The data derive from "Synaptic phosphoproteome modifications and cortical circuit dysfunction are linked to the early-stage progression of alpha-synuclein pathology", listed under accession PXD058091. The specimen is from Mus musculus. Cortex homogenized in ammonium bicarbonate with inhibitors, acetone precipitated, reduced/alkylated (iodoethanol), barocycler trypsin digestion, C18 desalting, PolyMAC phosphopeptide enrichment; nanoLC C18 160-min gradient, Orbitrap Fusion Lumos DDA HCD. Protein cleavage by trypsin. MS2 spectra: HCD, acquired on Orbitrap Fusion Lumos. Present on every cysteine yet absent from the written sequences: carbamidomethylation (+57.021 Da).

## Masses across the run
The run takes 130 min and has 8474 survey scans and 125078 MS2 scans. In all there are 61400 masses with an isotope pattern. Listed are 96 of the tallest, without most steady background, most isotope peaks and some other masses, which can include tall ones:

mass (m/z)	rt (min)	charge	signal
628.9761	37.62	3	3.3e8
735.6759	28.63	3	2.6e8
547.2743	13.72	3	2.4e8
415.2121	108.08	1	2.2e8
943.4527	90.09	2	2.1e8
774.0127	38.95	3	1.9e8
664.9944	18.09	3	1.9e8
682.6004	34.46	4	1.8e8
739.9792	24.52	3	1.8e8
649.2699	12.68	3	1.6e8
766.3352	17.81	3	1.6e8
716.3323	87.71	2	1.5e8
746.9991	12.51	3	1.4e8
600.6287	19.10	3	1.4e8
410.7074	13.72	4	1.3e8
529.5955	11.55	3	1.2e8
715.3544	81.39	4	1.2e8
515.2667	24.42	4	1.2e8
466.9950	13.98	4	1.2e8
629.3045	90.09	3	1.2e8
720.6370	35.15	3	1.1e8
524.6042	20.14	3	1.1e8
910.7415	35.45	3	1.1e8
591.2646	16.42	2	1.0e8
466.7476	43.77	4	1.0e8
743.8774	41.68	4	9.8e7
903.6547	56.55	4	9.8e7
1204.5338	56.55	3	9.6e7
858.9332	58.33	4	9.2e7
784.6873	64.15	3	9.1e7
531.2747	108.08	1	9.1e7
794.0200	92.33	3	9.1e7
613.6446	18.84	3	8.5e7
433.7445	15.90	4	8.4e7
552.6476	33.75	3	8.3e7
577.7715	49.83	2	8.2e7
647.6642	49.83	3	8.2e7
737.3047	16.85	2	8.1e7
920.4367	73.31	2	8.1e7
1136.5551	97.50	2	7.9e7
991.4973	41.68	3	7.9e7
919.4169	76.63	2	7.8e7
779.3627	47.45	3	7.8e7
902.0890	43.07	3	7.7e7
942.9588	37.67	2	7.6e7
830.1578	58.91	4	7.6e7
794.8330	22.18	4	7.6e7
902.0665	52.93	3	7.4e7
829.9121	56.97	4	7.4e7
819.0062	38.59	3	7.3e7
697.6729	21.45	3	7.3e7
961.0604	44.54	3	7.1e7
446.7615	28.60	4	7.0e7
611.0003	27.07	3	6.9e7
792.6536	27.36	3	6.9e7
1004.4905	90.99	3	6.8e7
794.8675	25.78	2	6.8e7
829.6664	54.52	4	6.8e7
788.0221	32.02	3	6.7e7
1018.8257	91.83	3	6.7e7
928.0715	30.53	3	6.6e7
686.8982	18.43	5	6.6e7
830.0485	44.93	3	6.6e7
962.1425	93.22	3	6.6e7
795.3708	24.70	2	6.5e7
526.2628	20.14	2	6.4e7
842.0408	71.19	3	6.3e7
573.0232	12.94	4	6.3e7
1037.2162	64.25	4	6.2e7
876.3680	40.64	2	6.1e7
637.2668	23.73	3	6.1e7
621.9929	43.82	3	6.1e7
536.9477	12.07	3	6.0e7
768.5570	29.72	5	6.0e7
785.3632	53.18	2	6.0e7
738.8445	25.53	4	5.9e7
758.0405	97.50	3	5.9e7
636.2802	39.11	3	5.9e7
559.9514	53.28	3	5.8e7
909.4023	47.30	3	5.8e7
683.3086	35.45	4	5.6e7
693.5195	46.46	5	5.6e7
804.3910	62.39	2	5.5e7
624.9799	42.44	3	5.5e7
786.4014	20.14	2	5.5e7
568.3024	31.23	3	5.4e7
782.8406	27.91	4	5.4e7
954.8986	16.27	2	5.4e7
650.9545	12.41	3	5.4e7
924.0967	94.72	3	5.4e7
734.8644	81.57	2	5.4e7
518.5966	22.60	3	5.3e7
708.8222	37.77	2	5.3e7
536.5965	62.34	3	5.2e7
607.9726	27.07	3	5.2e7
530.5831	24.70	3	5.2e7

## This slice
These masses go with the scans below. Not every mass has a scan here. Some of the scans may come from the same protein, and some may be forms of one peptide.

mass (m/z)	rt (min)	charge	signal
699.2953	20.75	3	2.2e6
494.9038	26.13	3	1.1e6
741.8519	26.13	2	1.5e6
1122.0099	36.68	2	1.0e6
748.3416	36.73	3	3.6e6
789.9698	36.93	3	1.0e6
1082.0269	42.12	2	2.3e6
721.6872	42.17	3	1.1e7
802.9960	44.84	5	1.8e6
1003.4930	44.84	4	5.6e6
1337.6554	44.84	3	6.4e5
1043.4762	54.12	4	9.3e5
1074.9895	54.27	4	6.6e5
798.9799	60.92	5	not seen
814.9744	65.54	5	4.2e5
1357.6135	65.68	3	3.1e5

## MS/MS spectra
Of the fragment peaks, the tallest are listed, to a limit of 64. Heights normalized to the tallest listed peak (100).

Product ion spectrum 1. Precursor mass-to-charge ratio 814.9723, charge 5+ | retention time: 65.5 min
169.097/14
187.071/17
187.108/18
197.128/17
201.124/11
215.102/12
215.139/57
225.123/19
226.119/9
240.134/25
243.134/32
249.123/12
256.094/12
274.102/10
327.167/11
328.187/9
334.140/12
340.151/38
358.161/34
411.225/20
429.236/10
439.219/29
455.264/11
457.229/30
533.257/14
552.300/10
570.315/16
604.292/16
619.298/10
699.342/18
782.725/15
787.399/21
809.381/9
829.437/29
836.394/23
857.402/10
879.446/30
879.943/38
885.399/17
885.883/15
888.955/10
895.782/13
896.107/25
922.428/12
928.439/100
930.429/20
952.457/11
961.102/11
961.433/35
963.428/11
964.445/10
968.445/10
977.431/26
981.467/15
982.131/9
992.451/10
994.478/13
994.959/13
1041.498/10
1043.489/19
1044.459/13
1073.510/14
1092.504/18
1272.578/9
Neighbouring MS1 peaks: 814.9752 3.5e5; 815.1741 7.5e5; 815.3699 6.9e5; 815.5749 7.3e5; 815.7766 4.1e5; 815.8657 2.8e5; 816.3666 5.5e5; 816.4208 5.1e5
Ion assignments: y(4)+ (533.257) | y(7)+ (829.437) | y(15)++ (885.399) | y(17)++ (977.431) | y(27)+++ (961.102) | b(2)+ (243.134) | b(3)+ (358.161) | b(4)+ (457.229) | b(5)+ (570.315) | y(15)-H3PO4++ (836.394) | y(17)-H3PO4++ (928.439) | y(24)-H3PO4++ (1272.578) | b(2)-H2O+ (225.123) | b(3)-H2O+ (340.151) | b(4)-H2O+ (439.219) | b(5)-H2O+ (552.300) | a(2)+ (215.139) | a(4)+ (429.236) | int(AP) (169.097) | int(GE) (187.071) | int(DV-CO) (187.108) | int(DV) (215.102) | int(PQ) (226.119) | int(APA) (240.134) | int(GES-H2O) (256.094) | int(GES) (274.102) | int(SAPA) (327.167) | int(IDV) (328.187) | int(EFG) (334.140) | int(PAASK) (455.264) | y(27)+++ 13C (961.433)
Candidate peptides:
1. EIDVLEFGESAPAASKEN(+0.98)SAAPSPGRPQS(+79.97)AS(+79.97)PAKEEQK (prob. 55%)
2. EIDVLEFGESAPAASKENSAAPSPGRPQS(+79.97)AS(+79.97)PAKEEQK at M+1 (prob. 30%)
3. none of these (prob. 15%)
The 1 Da shift has two readings: isotope or deamidation.
From: Paralemmin-1 (Palm, Q9Z0P4)

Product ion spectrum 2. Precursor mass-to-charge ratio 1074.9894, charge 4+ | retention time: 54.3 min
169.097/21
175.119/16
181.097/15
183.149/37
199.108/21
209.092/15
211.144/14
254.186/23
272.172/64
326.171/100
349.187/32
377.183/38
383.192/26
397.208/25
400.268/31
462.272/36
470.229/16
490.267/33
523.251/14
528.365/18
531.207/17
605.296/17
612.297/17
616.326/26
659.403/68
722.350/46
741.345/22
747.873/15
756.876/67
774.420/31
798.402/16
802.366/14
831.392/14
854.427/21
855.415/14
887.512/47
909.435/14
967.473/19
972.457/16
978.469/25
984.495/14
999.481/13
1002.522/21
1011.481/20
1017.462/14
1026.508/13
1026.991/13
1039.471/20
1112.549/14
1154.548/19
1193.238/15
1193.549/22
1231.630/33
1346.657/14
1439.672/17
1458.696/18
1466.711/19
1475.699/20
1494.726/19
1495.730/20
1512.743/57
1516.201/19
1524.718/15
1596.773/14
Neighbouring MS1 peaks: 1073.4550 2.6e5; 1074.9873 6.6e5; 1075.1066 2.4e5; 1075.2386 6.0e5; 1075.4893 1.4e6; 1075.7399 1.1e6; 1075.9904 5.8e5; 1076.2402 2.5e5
Ion assignments: y(1)+ (175.119) | y(2)+ (272.172) | y(3)+ (400.268) | y(4)+ (528.365) | y(5)+ (659.403) | y(6)+ (774.420) | y(7)+ (887.512) | y(8)+ (1002.522) | y(10)+ (1231.630) | y(10)++ (616.326) | y(11)+ (1346.657) | b(10)+ (909.435) | y(13)-H3PO4+ (1512.743) | y(13)-H3PO4++ (756.876) | y(27)-H3PO4++ (1524.718) | b(2)-H2O+ (209.092) | b(4)-H2O+ (377.183) | b(5)-H2O+ (490.267) | b(6)-H2O+ (605.296) | a(2)+ (199.108) | int(PA) (169.097) | int(PL-CO) (183.149) | int(PL) (211.144) | int(PLN(+0.98)) (326.171) | int(PLN(+0.98)G) (383.192) | int(APLN(+0.98)) (397.208)
Candidate peptides:
1. EPAPLN(+0.98)GSAAELPATKEENQT(+79.97)GPTTTPS(+79.97)DTQDLDMKKPR (prob. 55%)
2. EPAPLNGS(+79.97)AAELPATKEENQTGPTTTPS(+79.97)DTQDLDMKKPR at M+1 (prob. 15%)
3. EPAPLNGSAAELPATKEENQTGPTTT(+79.97)PS(+79.97)DTQDLDMKKPR at M+1 (prob. 5%)
4. none of these (prob. 25%)
From: Paralemmin-1 (Palm, Q9Z0P4), if the peptide is right

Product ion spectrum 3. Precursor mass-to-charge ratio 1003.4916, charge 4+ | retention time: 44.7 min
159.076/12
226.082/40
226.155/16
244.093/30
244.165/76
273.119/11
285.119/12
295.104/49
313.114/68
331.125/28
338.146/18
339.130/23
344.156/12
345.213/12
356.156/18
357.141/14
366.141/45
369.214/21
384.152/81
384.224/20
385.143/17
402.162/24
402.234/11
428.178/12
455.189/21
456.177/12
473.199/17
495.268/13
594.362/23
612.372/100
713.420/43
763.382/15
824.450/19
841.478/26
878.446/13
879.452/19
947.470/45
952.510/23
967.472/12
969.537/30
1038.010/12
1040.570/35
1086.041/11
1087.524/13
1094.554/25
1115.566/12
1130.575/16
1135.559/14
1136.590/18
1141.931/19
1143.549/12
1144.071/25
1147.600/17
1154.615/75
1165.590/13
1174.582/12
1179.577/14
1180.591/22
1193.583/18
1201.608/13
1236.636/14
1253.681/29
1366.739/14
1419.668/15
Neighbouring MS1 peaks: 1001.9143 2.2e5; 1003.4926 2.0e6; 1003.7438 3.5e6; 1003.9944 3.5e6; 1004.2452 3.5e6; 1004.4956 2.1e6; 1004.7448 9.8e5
Ion assignments: y(2)+ (244.165) | y(3)+ (345.213) | y(4)+ (402.234) | y(6)+ (612.372) | y(7)+ (713.420) | y(8)+ (841.478) | y(9)+ (969.537) | y(10)+ (1040.570) | y(11)+ (1154.615) | y(12)+ (1253.681) | b(2)+ (244.093) | b(3)+ (331.125) | b(4)+ (402.162) | b(5)+ (473.199) | y(2)-H2O+ (226.155) | y(4)-H2O+ (384.224) | y(6)-H2O+ (594.362) | y(8)-NH3+ (824.450) | y(9)-NH3+ (952.510) | b(2)-H2O+ (226.082) | b(3)-H2O+ (313.114) | b(4)-H2O+ (384.152) | b(5)-H2O+ (455.189) | b(5)-NH3+ (456.177) | b(15)-H3PO4+ (1419.668) | int(SA) (159.076) | int(NSA) (273.119) | int(NSAA) (344.156) | int(TPLG) (369.214) | int(PSPGR) (495.268)
Candidate peptides:
1. ENSAAPSPGRPQSAS(+79.97)PAKEEQKSETLVNAQQTPLGTPK (prob. 40%)
2. ENSAAPSPGRPQS(+79.97)ASPAKEEQKSETLVNAQQTPLGTPK (prob. 25%)
3. ENSAAPS(+79.97)PGRPQSASPAKEEQKSETLVNAQQTPLGTPK (prob. 15%)
4. ENSAAPSPGRPQSASPAKEEQKS(+79.97)ETLVNAQQTPLGTPK (prob. 5%)
5. none of these (prob. 15%)
The doubt is over which residue is modified.
From: Paralemmin-1 (Palm, Q9Z0P4)

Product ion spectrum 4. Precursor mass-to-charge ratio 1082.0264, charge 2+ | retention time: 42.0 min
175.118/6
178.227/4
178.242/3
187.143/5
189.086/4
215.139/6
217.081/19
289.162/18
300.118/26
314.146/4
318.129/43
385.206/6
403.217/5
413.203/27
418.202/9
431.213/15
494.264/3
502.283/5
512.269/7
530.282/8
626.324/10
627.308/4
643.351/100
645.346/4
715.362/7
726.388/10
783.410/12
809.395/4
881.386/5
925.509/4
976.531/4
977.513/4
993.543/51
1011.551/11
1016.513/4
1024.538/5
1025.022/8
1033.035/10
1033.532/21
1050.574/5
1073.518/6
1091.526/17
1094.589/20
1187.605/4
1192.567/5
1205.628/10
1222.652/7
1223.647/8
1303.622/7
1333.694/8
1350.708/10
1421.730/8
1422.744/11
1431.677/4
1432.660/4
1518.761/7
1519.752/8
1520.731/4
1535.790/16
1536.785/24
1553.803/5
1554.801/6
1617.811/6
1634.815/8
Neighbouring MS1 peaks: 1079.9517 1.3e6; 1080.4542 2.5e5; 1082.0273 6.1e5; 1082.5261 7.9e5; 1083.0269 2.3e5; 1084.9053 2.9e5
Ion assignments: y(1)+ (175.118) | y(2)+ (289.162) | y(3)+ (418.202) | y(5)+ (643.351) | y(7)+ (881.386) | y(9)+ (1091.526) | y(10)+ (1192.567) | b(2)+ (217.081) | b(3)+ (318.129) | b(4)+ (431.213) | b(5)+ (530.282) | b(7)+ (715.362) | y(6)-H3PO4+ (726.388) | y(7)-H3PO4+ (783.410) | y(9)-H3PO4+ (993.543) | y(10)-H3PO4+ (1094.589) | y(11)-H3PO4+ (1222.652) | y(12)-H3PO4+ (1350.708) | y(14)-H3PO4+ (1535.790) | b(3)-H2O+ (300.118) | b(4)-H2O+ (413.203) | b(5)-H2O+ (512.269) | a(2)+ (189.086) | a(4)+ (403.217) | a(5)+ (502.283) | parent-H3PO4++ (1033.035) | parent-NH3++ (1073.518) | int(TL-CO) (187.143) | int(TL) (215.139) | int(NAQ) (314.146) | parent-H3PO4++ 13C (1033.532) | y(11)-H3PO4+ 13C (1223.647) | y(14)-H3PO4+ 13C (1536.785)
Candidate peptides:
1. SETLVNAQQTPLGT(+79.97)PKENR (prob. 99%)
From: Paralemmin-1 (Palm, Q9Z0P4)

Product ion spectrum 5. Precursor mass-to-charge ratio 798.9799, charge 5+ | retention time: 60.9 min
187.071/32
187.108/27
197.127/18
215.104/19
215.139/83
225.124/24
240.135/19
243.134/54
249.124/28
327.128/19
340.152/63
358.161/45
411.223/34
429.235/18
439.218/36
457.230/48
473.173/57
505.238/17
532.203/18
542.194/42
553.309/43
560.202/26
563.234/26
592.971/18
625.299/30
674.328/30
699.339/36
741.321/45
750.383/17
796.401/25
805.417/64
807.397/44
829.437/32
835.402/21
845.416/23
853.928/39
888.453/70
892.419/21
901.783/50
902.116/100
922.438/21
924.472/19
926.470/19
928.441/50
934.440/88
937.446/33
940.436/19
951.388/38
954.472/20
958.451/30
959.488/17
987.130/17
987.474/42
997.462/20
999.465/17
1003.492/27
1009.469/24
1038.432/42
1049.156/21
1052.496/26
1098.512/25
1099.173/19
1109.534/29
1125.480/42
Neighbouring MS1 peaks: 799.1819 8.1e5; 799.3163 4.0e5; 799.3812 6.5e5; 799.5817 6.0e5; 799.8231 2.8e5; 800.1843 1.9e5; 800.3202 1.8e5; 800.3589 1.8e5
Ion assignments: y(7)+ (829.437) | y(15)++ (805.417) | y(17)++ (937.446) | y(17)+++ (625.299) | b(2)+ (243.134) | b(3)+ (358.161) | b(4)+ (457.230) | y(17)-H3PO4++ (888.453) | y(17)-H2O++ (928.441) | y(19)-H3PO4++ (959.488) | b(2)-H2O+ (225.124) | b(3)-H2O+ (340.152) | b(4)-H2O+ (439.218) | a(2)+ (215.139) | a(4)+ (429.235) | int(APA) (240.135)
Candidate peptides:
1. EIDVLEFGESAPAASKENSAAPS(+79.97)PGRPQSASPAKEEQK at M+1 (prob. 30%)
2. EIDVLEFGESAPAASKEN(+0.98)SAAPS(+79.97)PGRPQSASPAKEEQK (prob. 15%)
3. EIDVLEFGESAPAASKENSAAPSPGRPQSAS(+79.97)PAKEEQK at M+1 (prob. 10%)
4. none of these (prob. 45%)
From: Paralemmin-1 (Palm, Q9Z0P4), if the peptide is right

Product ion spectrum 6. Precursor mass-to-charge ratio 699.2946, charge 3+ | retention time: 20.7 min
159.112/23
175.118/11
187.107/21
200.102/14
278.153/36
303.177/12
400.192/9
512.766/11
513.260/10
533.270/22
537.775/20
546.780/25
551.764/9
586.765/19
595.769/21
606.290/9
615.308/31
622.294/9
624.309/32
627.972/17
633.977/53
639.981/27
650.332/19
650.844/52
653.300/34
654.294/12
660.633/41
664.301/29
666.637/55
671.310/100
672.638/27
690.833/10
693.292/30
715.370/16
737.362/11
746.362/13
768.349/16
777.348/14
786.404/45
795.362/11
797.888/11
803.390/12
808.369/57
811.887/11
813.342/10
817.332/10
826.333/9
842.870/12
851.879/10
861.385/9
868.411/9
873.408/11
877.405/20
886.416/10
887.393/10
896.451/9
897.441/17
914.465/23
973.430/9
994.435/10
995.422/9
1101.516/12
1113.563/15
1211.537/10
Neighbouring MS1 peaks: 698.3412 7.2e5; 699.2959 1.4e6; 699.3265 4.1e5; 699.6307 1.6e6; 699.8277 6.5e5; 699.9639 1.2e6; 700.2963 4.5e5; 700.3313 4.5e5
Ion assignments: y(2)+ (278.153) | y(6)+ (654.294) | y(8)+ (808.369) | y(12)++ (664.301) | b(3)+ (400.192) | b(11)++ (693.292) | y(9)-H3PO4+ (877.405) | y(12)-H3PO4++ (615.308) | b(6)-H3PO4+ (671.310) | b(10)-H3PO4++ (595.769) | b(15)-H3PO4++ (795.362) | parent-H3PO4+++ (666.637)
Candidate peptides:
1. ENRTST(+79.97)PVRS(+79.97)PGGSTMMK (prob. 55%)
2. ENRTS(+79.97)TPVRS(+79.97)PGGSTMMK (prob. 25%)
3. ENRT(+79.97)STPVRS(+79.97)PGGSTMMK (prob. 15%)
The doubt is over which residue is modified.
From: Paralemmin-1 (Palm, Q9Z0P4)

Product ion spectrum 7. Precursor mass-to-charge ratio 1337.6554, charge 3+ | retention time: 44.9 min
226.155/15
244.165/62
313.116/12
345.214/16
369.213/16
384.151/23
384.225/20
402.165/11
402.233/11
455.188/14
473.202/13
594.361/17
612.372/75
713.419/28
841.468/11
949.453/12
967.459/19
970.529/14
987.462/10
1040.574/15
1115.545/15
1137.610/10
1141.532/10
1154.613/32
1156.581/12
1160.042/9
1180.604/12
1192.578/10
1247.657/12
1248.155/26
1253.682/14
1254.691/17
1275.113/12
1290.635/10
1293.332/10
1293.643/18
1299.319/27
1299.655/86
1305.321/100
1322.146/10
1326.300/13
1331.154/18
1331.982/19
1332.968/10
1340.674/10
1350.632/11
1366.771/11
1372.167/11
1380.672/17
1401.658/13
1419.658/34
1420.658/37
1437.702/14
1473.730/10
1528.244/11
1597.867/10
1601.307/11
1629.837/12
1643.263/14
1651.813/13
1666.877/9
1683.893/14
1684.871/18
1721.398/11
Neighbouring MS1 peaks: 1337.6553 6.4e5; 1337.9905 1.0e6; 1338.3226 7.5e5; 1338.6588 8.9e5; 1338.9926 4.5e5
Ion assignments: y(2)+ (244.165) | y(3)+ (345.214) | y(4)+ (402.233) | y(6)+ (612.372) | y(7)+ (713.419) | y(8)+ (841.468) | y(10)+ (1040.574) | y(11)+ (1154.613) | y(12)+ (1253.682) | y(13)+ (1366.771) | y(16)+ (1683.893) | y(18)++ (970.529) | y(23)++ (1247.657) | y(24)++ (1331.154) | b(4)+ (402.165) | b(5)+ (473.202) | b(10)+ (967.459) | b(12)+ (1192.578) | b(14)+ (1350.632) | y(2)-H2O+ (226.155) | y(4)-H2O+ (384.225) | y(6)-H2O+ (594.361) | y(11)-NH3+ (1137.610) | y(16)-NH3+ (1666.877) | y(24)-H2O++ (1322.146) | y(26)-NH3++ (1401.658) | b(3)-H2O+ (313.116) | b(4)-H2O+ (384.151) | b(5)-H2O+ (455.188) | b(10)-H2O+ (949.453) | b(15)-H3PO4+ (1419.658) | b(20)-H3PO4++ (987.462) | b(22)-H3PO4++ (1115.545) | b(27)-NH3++ (1420.658) | parent-NH3+++ (1331.982) | int(TPLG) (369.213) | y(23)++ 13C (1248.155) | y(12)+ 13C (1254.691)
Candidate peptides:
1. ENSAAPSPGRPQSAS(+79.97)PAKEEQKSETLVNAQQTPLGTPK (prob. 85%)
2. none of these (prob. 15%)
From: Paralemmin-1 (Palm, Q9Z0P4)

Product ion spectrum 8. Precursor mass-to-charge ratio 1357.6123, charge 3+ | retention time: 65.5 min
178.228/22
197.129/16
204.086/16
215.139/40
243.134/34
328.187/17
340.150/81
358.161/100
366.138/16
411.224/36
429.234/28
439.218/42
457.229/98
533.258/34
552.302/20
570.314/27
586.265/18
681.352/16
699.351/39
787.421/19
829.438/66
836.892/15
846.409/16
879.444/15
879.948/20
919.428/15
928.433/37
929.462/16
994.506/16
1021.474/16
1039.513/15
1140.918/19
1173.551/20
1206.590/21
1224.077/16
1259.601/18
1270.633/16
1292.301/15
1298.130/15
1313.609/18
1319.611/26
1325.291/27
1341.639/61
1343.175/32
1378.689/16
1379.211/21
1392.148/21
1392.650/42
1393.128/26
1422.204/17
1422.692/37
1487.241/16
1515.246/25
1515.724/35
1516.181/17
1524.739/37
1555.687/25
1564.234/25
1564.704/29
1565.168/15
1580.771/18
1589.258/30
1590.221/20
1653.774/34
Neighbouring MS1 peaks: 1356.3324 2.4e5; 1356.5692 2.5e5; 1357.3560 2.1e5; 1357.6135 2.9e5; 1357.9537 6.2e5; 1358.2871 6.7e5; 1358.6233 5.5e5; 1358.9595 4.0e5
Ion assignments: y(4)+ (533.258) | y(7)+ (829.438) | b(2)+ (243.134) | b(3)+ (358.161) | b(4)+ (457.229) | b(5)+ (570.314) | b(6)+ (699.351) | y(15)-NH3++ (836.892) | y(17)-H3PO4++ (928.433) | b(3)-H2O+ (340.150) | b(4)-H2O+ (439.218) | b(5)-H2O+ (552.302) | b(6)-H2O+ (681.352) | a(2)+ (215.139) | a(4)+ (429.234) | int(IDV) (328.187)
Candidate peptides:
1. EIDVLEFGESAPAASKENSAAPS(+79.97)PGRPQSAS(+79.97)PAKEEQK at M+1 (prob. 50%)
2. EIDVLEFGESAPAASKENSAAPSPGRPQS(+79.97)AS(+79.97)PAKEEQK at M+1 (prob. 20%)
3. EIDVLEFGESAPAASKENSAAPS(+79.97)PGRPQS(+79.97)ASPAKEEQK at M+1 (prob. 10%)
4. none of these (prob. 20%)
The doubt is over which residue is modified.
From: Paralemmin-1 (Palm, Q9Z0P4), if the peptide is right

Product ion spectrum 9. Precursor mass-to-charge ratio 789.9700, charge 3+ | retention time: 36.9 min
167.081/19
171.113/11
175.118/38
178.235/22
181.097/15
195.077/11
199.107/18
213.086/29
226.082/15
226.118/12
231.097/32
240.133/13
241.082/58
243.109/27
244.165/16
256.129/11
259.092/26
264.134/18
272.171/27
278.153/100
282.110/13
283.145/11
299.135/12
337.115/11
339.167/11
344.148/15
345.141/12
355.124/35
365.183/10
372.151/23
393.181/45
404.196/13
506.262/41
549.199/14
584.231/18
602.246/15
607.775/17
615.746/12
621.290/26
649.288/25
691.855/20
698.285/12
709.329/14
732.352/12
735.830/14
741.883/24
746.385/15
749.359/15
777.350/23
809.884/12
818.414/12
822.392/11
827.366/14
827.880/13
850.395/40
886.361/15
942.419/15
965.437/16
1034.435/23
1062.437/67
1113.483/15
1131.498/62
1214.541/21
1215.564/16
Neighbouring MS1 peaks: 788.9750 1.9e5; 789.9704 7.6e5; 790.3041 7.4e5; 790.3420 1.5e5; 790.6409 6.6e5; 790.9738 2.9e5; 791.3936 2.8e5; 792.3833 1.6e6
Ion assignments: y(2)+ (278.153) | y(3)+ (393.181) | y(4)+ (506.262) | y(5)+ (621.290) | y(6)+ (749.359) | y(7)+ (850.395) | y(8)+ (965.437) | b(2)+ (259.092) | b(5)+ (602.246) | y(9)-H3PO4+ (1034.435) | y(10)-H3PO4+ (1131.498) | b(2)-H2O+ (241.082) | b(3)-H2O+ (355.124) | b(5)-H2O+ (584.231) | a(2)+ (231.097) | a(3)+ (345.141) | int(PT-CO) (171.113) | int(PT-H2O) (181.097) | int(PT) (199.107) | int(NQ) (243.109) | int(TGP) (256.129) | int(ENQ) (372.151)
Candidate peptides:
1. EENQTGPTTT(+79.97)PS(+79.97)DTQDLDMK (prob. 60%)
2. EENQTGPT(+79.97)TTPS(+79.97)DTQDLDMK (prob. 15%)
3. EENQTGPTT(+79.97)TPS(+79.97)DTQDLDMK (prob. 15%)
The doubt is over which residue is modified.
From: Paralemmin-1 (Palm, Q9Z0P4)

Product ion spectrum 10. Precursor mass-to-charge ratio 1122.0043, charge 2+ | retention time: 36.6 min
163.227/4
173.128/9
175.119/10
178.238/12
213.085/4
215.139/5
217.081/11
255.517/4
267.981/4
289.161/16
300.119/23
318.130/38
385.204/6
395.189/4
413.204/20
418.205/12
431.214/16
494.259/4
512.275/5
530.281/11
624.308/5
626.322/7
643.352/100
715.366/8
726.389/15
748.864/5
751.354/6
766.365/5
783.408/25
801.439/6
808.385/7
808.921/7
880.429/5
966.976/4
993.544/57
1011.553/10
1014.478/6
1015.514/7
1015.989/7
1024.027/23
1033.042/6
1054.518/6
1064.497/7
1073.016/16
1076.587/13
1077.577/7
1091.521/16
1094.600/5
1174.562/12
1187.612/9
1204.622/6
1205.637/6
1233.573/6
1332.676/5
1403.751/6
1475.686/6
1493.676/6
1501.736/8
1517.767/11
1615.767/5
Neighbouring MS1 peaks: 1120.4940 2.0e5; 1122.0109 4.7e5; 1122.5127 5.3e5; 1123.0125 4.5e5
Relative to scan 4, this peptide measures about 79.96 Da heavier. Recurring here: that scan's b(4)+, b(5)+, b(7)+, y(1)+, y(2)+, y(3)+, y(5)+ and y(9)+.
Ion assignments: y(1)+ (175.119) | y(2)+ (289.161) | y(3)+ (418.205) | y(5)+ (643.352) | y(9)+ (1091.521) | b(2)+ (217.081) | b(3)+ (318.130) | b(4)+ (431.214) | b(5)+ (530.281) | b(7)+ (715.366) | y(6)-H3PO4+ (726.389) | y(7)-H3PO4+ (783.408) | y(9)-H3PO4+ (993.544) | y(10)-H3PO4+ (1174.562) | y(13)-H3PO4++ (751.354) | y(14)-H3PO4+ (1615.767) | y(14)-H3PO4++ (808.385) | b(3)-H2O+ (300.119) | b(4)-H2O+ (413.204) | b(5)-H2O+ (512.275) | b(6)-H2O+ (626.322) | b(10)-H3PO4+ (1054.518) | parent-H3PO4++ (1073.016) | int(TL) (215.139)
Candidate peptides:
1. SETLVNAQQT(+79.97)PLGT(+79.97)PKENR (prob. 90%)
From: Paralemmin-1 (Palm, Q9Z0P4)

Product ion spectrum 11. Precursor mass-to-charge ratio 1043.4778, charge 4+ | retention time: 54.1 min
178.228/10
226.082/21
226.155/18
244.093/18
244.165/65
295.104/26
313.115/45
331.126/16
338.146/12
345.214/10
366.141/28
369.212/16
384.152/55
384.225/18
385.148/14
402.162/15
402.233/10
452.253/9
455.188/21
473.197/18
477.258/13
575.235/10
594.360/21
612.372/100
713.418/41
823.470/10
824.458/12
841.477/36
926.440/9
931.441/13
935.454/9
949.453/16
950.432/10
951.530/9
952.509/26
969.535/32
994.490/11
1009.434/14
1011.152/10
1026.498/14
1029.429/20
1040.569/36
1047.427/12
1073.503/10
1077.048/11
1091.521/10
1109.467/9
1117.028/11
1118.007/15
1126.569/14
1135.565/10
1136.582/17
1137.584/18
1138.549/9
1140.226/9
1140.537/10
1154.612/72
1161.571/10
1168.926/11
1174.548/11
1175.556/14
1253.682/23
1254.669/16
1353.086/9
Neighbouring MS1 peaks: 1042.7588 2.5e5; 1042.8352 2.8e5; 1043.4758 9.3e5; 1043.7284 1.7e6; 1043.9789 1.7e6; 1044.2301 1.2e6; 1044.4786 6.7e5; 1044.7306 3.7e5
Ion assignments: y(2)+ (244.165) | y(3)+ (345.214) | y(4)+ (402.233) | y(6)+ (612.372) | y(7)+ (713.418) | y(8)+ (841.477) | y(9)+ (969.535) | y(10)+ (1040.569) | y(11)+ (1154.612) | y(12)+ (1253.682) | b(2)+ (244.093) | b(3)+ (331.126) | b(4)+ (402.162) | b(5)+ (473.197) | b(10)+ (1047.427) | y(2)-H2O+ (226.155) | y(4)-H2O+ (384.225) | y(6)-H2O+ (594.360) | y(8)-H2O+ (823.470) | y(8)-NH3+ (824.458) | y(9)-H2O+ (951.530) | y(9)-NH3+ (952.509) | y(11)-NH3+ (1137.584) | b(2)-H2O+ (226.082) | b(3)-H2O+ (313.115) | b(4)-H2O+ (384.152) | b(5)-H2O+ (455.188) | b(10)-H3PO4+ (949.453) | b(12)-H3PO4+ (1174.548) | int(TPLG) (369.212) | int(PS(+79.97)PGR) (575.235) | b(12)-H3PO4+ 13C (1175.556)
Candidate peptides:
1. ENSAAPS(+79.97)PGRPQSAS(+79.97)PAKEEQKS(+79.97)ETLVNAQQTPLGTPK (prob. 20%)
2. ENSAAPS(+79.97)PGRPQS(+79.97)AS(+79.97)PAKEEQKSETLVNAQQTPLGTPK (prob. 20%)
3. ENSAAPS(+79.97)PGRPQSAS(+79.97)PAKEEQKSET(+79.97)LVNAQQTPLGTPK (prob. 10%)
4. ENSAAPS(+79.97)PGRPQS(+79.97)ASPAKEEQKS(+79.97)ETLVNAQQTPLGTPK (prob. 5%)
5. none of these (prob. 45%)
The doubt is over which residue is modified.
From: Paralemmin-1 (Palm, Q9Z0P4), if the peptide is right

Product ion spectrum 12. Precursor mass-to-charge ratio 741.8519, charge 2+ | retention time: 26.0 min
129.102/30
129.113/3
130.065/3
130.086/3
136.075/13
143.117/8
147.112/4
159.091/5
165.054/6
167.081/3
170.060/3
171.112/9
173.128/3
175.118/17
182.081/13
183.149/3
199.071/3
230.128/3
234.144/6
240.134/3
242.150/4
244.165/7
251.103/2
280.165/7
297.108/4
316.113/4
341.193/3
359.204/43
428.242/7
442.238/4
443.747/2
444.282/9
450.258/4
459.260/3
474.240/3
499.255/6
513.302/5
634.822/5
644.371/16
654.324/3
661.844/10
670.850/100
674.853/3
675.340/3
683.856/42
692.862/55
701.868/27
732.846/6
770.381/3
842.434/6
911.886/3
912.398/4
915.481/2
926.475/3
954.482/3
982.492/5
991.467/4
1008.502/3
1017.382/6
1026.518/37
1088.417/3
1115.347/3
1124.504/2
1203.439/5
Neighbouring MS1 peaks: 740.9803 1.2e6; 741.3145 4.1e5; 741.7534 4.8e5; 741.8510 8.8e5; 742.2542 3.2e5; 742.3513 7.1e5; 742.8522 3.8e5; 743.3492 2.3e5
Ion assignments: y(1)+ (175.118) | y(3)+ (359.204) | b(2)+ (171.112) | b(3)+ (242.150) | b(8)+ (842.434) | b(10)+ (1124.504) | y(3)-H2O+ (341.193) | y(4)-H3PO4+ (442.238) | y(8)-H3PO4++ (450.258) | b(10)-H3PO4+ (1026.518) | a(2)+ (143.117) | parent-H3PO4++ (692.862) | parent-H2O++ (732.846) | int(AED) (316.113) | R immonium (129.113)
Candidate peptides:
1. GLAEDVTRTT(+79.97)PSR (prob. 95%)
From: Paralemmin-1 (Palm, Q9Z0P4)

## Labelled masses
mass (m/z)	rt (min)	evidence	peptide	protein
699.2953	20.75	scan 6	ENRTST(+79.97)PVRS(+79.97)PGGSTMMK (site uncertain)	Palm
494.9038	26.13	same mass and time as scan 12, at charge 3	GLAEDVTRTT(+79.97)PSR	Palm
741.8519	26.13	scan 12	GLAEDVTRTT(+79.97)PSR	Palm
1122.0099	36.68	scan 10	SETLVNAQQT(+79.97)PLGT(+79.97)PKENR	Palm
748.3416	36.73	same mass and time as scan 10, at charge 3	SETLVNAQQT(+79.97)PLGT(+79.97)PKENR	Palm
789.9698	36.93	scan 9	EENQTGPTTT(+79.97)PS(+79.97)DTQDLDMK (site uncertain)	Palm
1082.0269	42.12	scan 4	SETLVNAQQTPLGT(+79.97)PKENR	Palm
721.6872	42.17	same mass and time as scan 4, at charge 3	SETLVNAQQTPLGT(+79.97)PKENR	Palm
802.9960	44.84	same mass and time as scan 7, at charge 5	ENSAAPSPGRPQSAS(+79.97)PAKEEQKSETLVNAQQTPLGTPK	Palm
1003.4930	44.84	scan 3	ENSAAPSPGRPQSAS(+79.97)PAKEEQKSETLVNAQQTPLGTPK (site uncertain)	Palm
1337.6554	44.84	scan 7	ENSAAPSPGRPQSAS(+79.97)PAKEEQKSETLVNAQQTPLGTPK	Palm
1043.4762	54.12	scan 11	ENSAAPS(+79.97)PGRPQSAS(+79.97)PAKEEQKS(+79.97)ETLVNAQQTPLGTPK (only a guess)	Palm, if the peptide is right
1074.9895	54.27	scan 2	EPAPLN(+0.98)GSAAELPATKEENQT(+79.97)GPTTTPS(+79.97)DTQDLDMKKPR (uncertain)	Palm, if the peptide is right
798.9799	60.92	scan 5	EIDVLEFGESAPAASKENSAAPS(+79.97)PGRPQSASPAKEEQK at M+1 (only a guess)	Palm, if the peptide is right
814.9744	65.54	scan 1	EIDVLEFGESAPAASKEN(+0.98)SAAPSPGRPQS(+79.97)AS(+79.97)PAKEEQK (uncertain)	Palm
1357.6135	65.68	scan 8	EIDVLEFGESAPAASKENSAAPS(+79.97)PGRPQSAS(+79.97)PAKEEQK at M+1 (uncertain)	Palm, if the peptide is right

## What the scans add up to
- Scans 1, 3, 4, 6, 7, 9, 10 and 12: 6 peptides of Paralemmin-1 (Palm, Q9Z0P4). These scans cover residues 94-165, 257-269 and 354-373 of its 383 residues. Scans 2, 5, 8 and 11 may belong here too.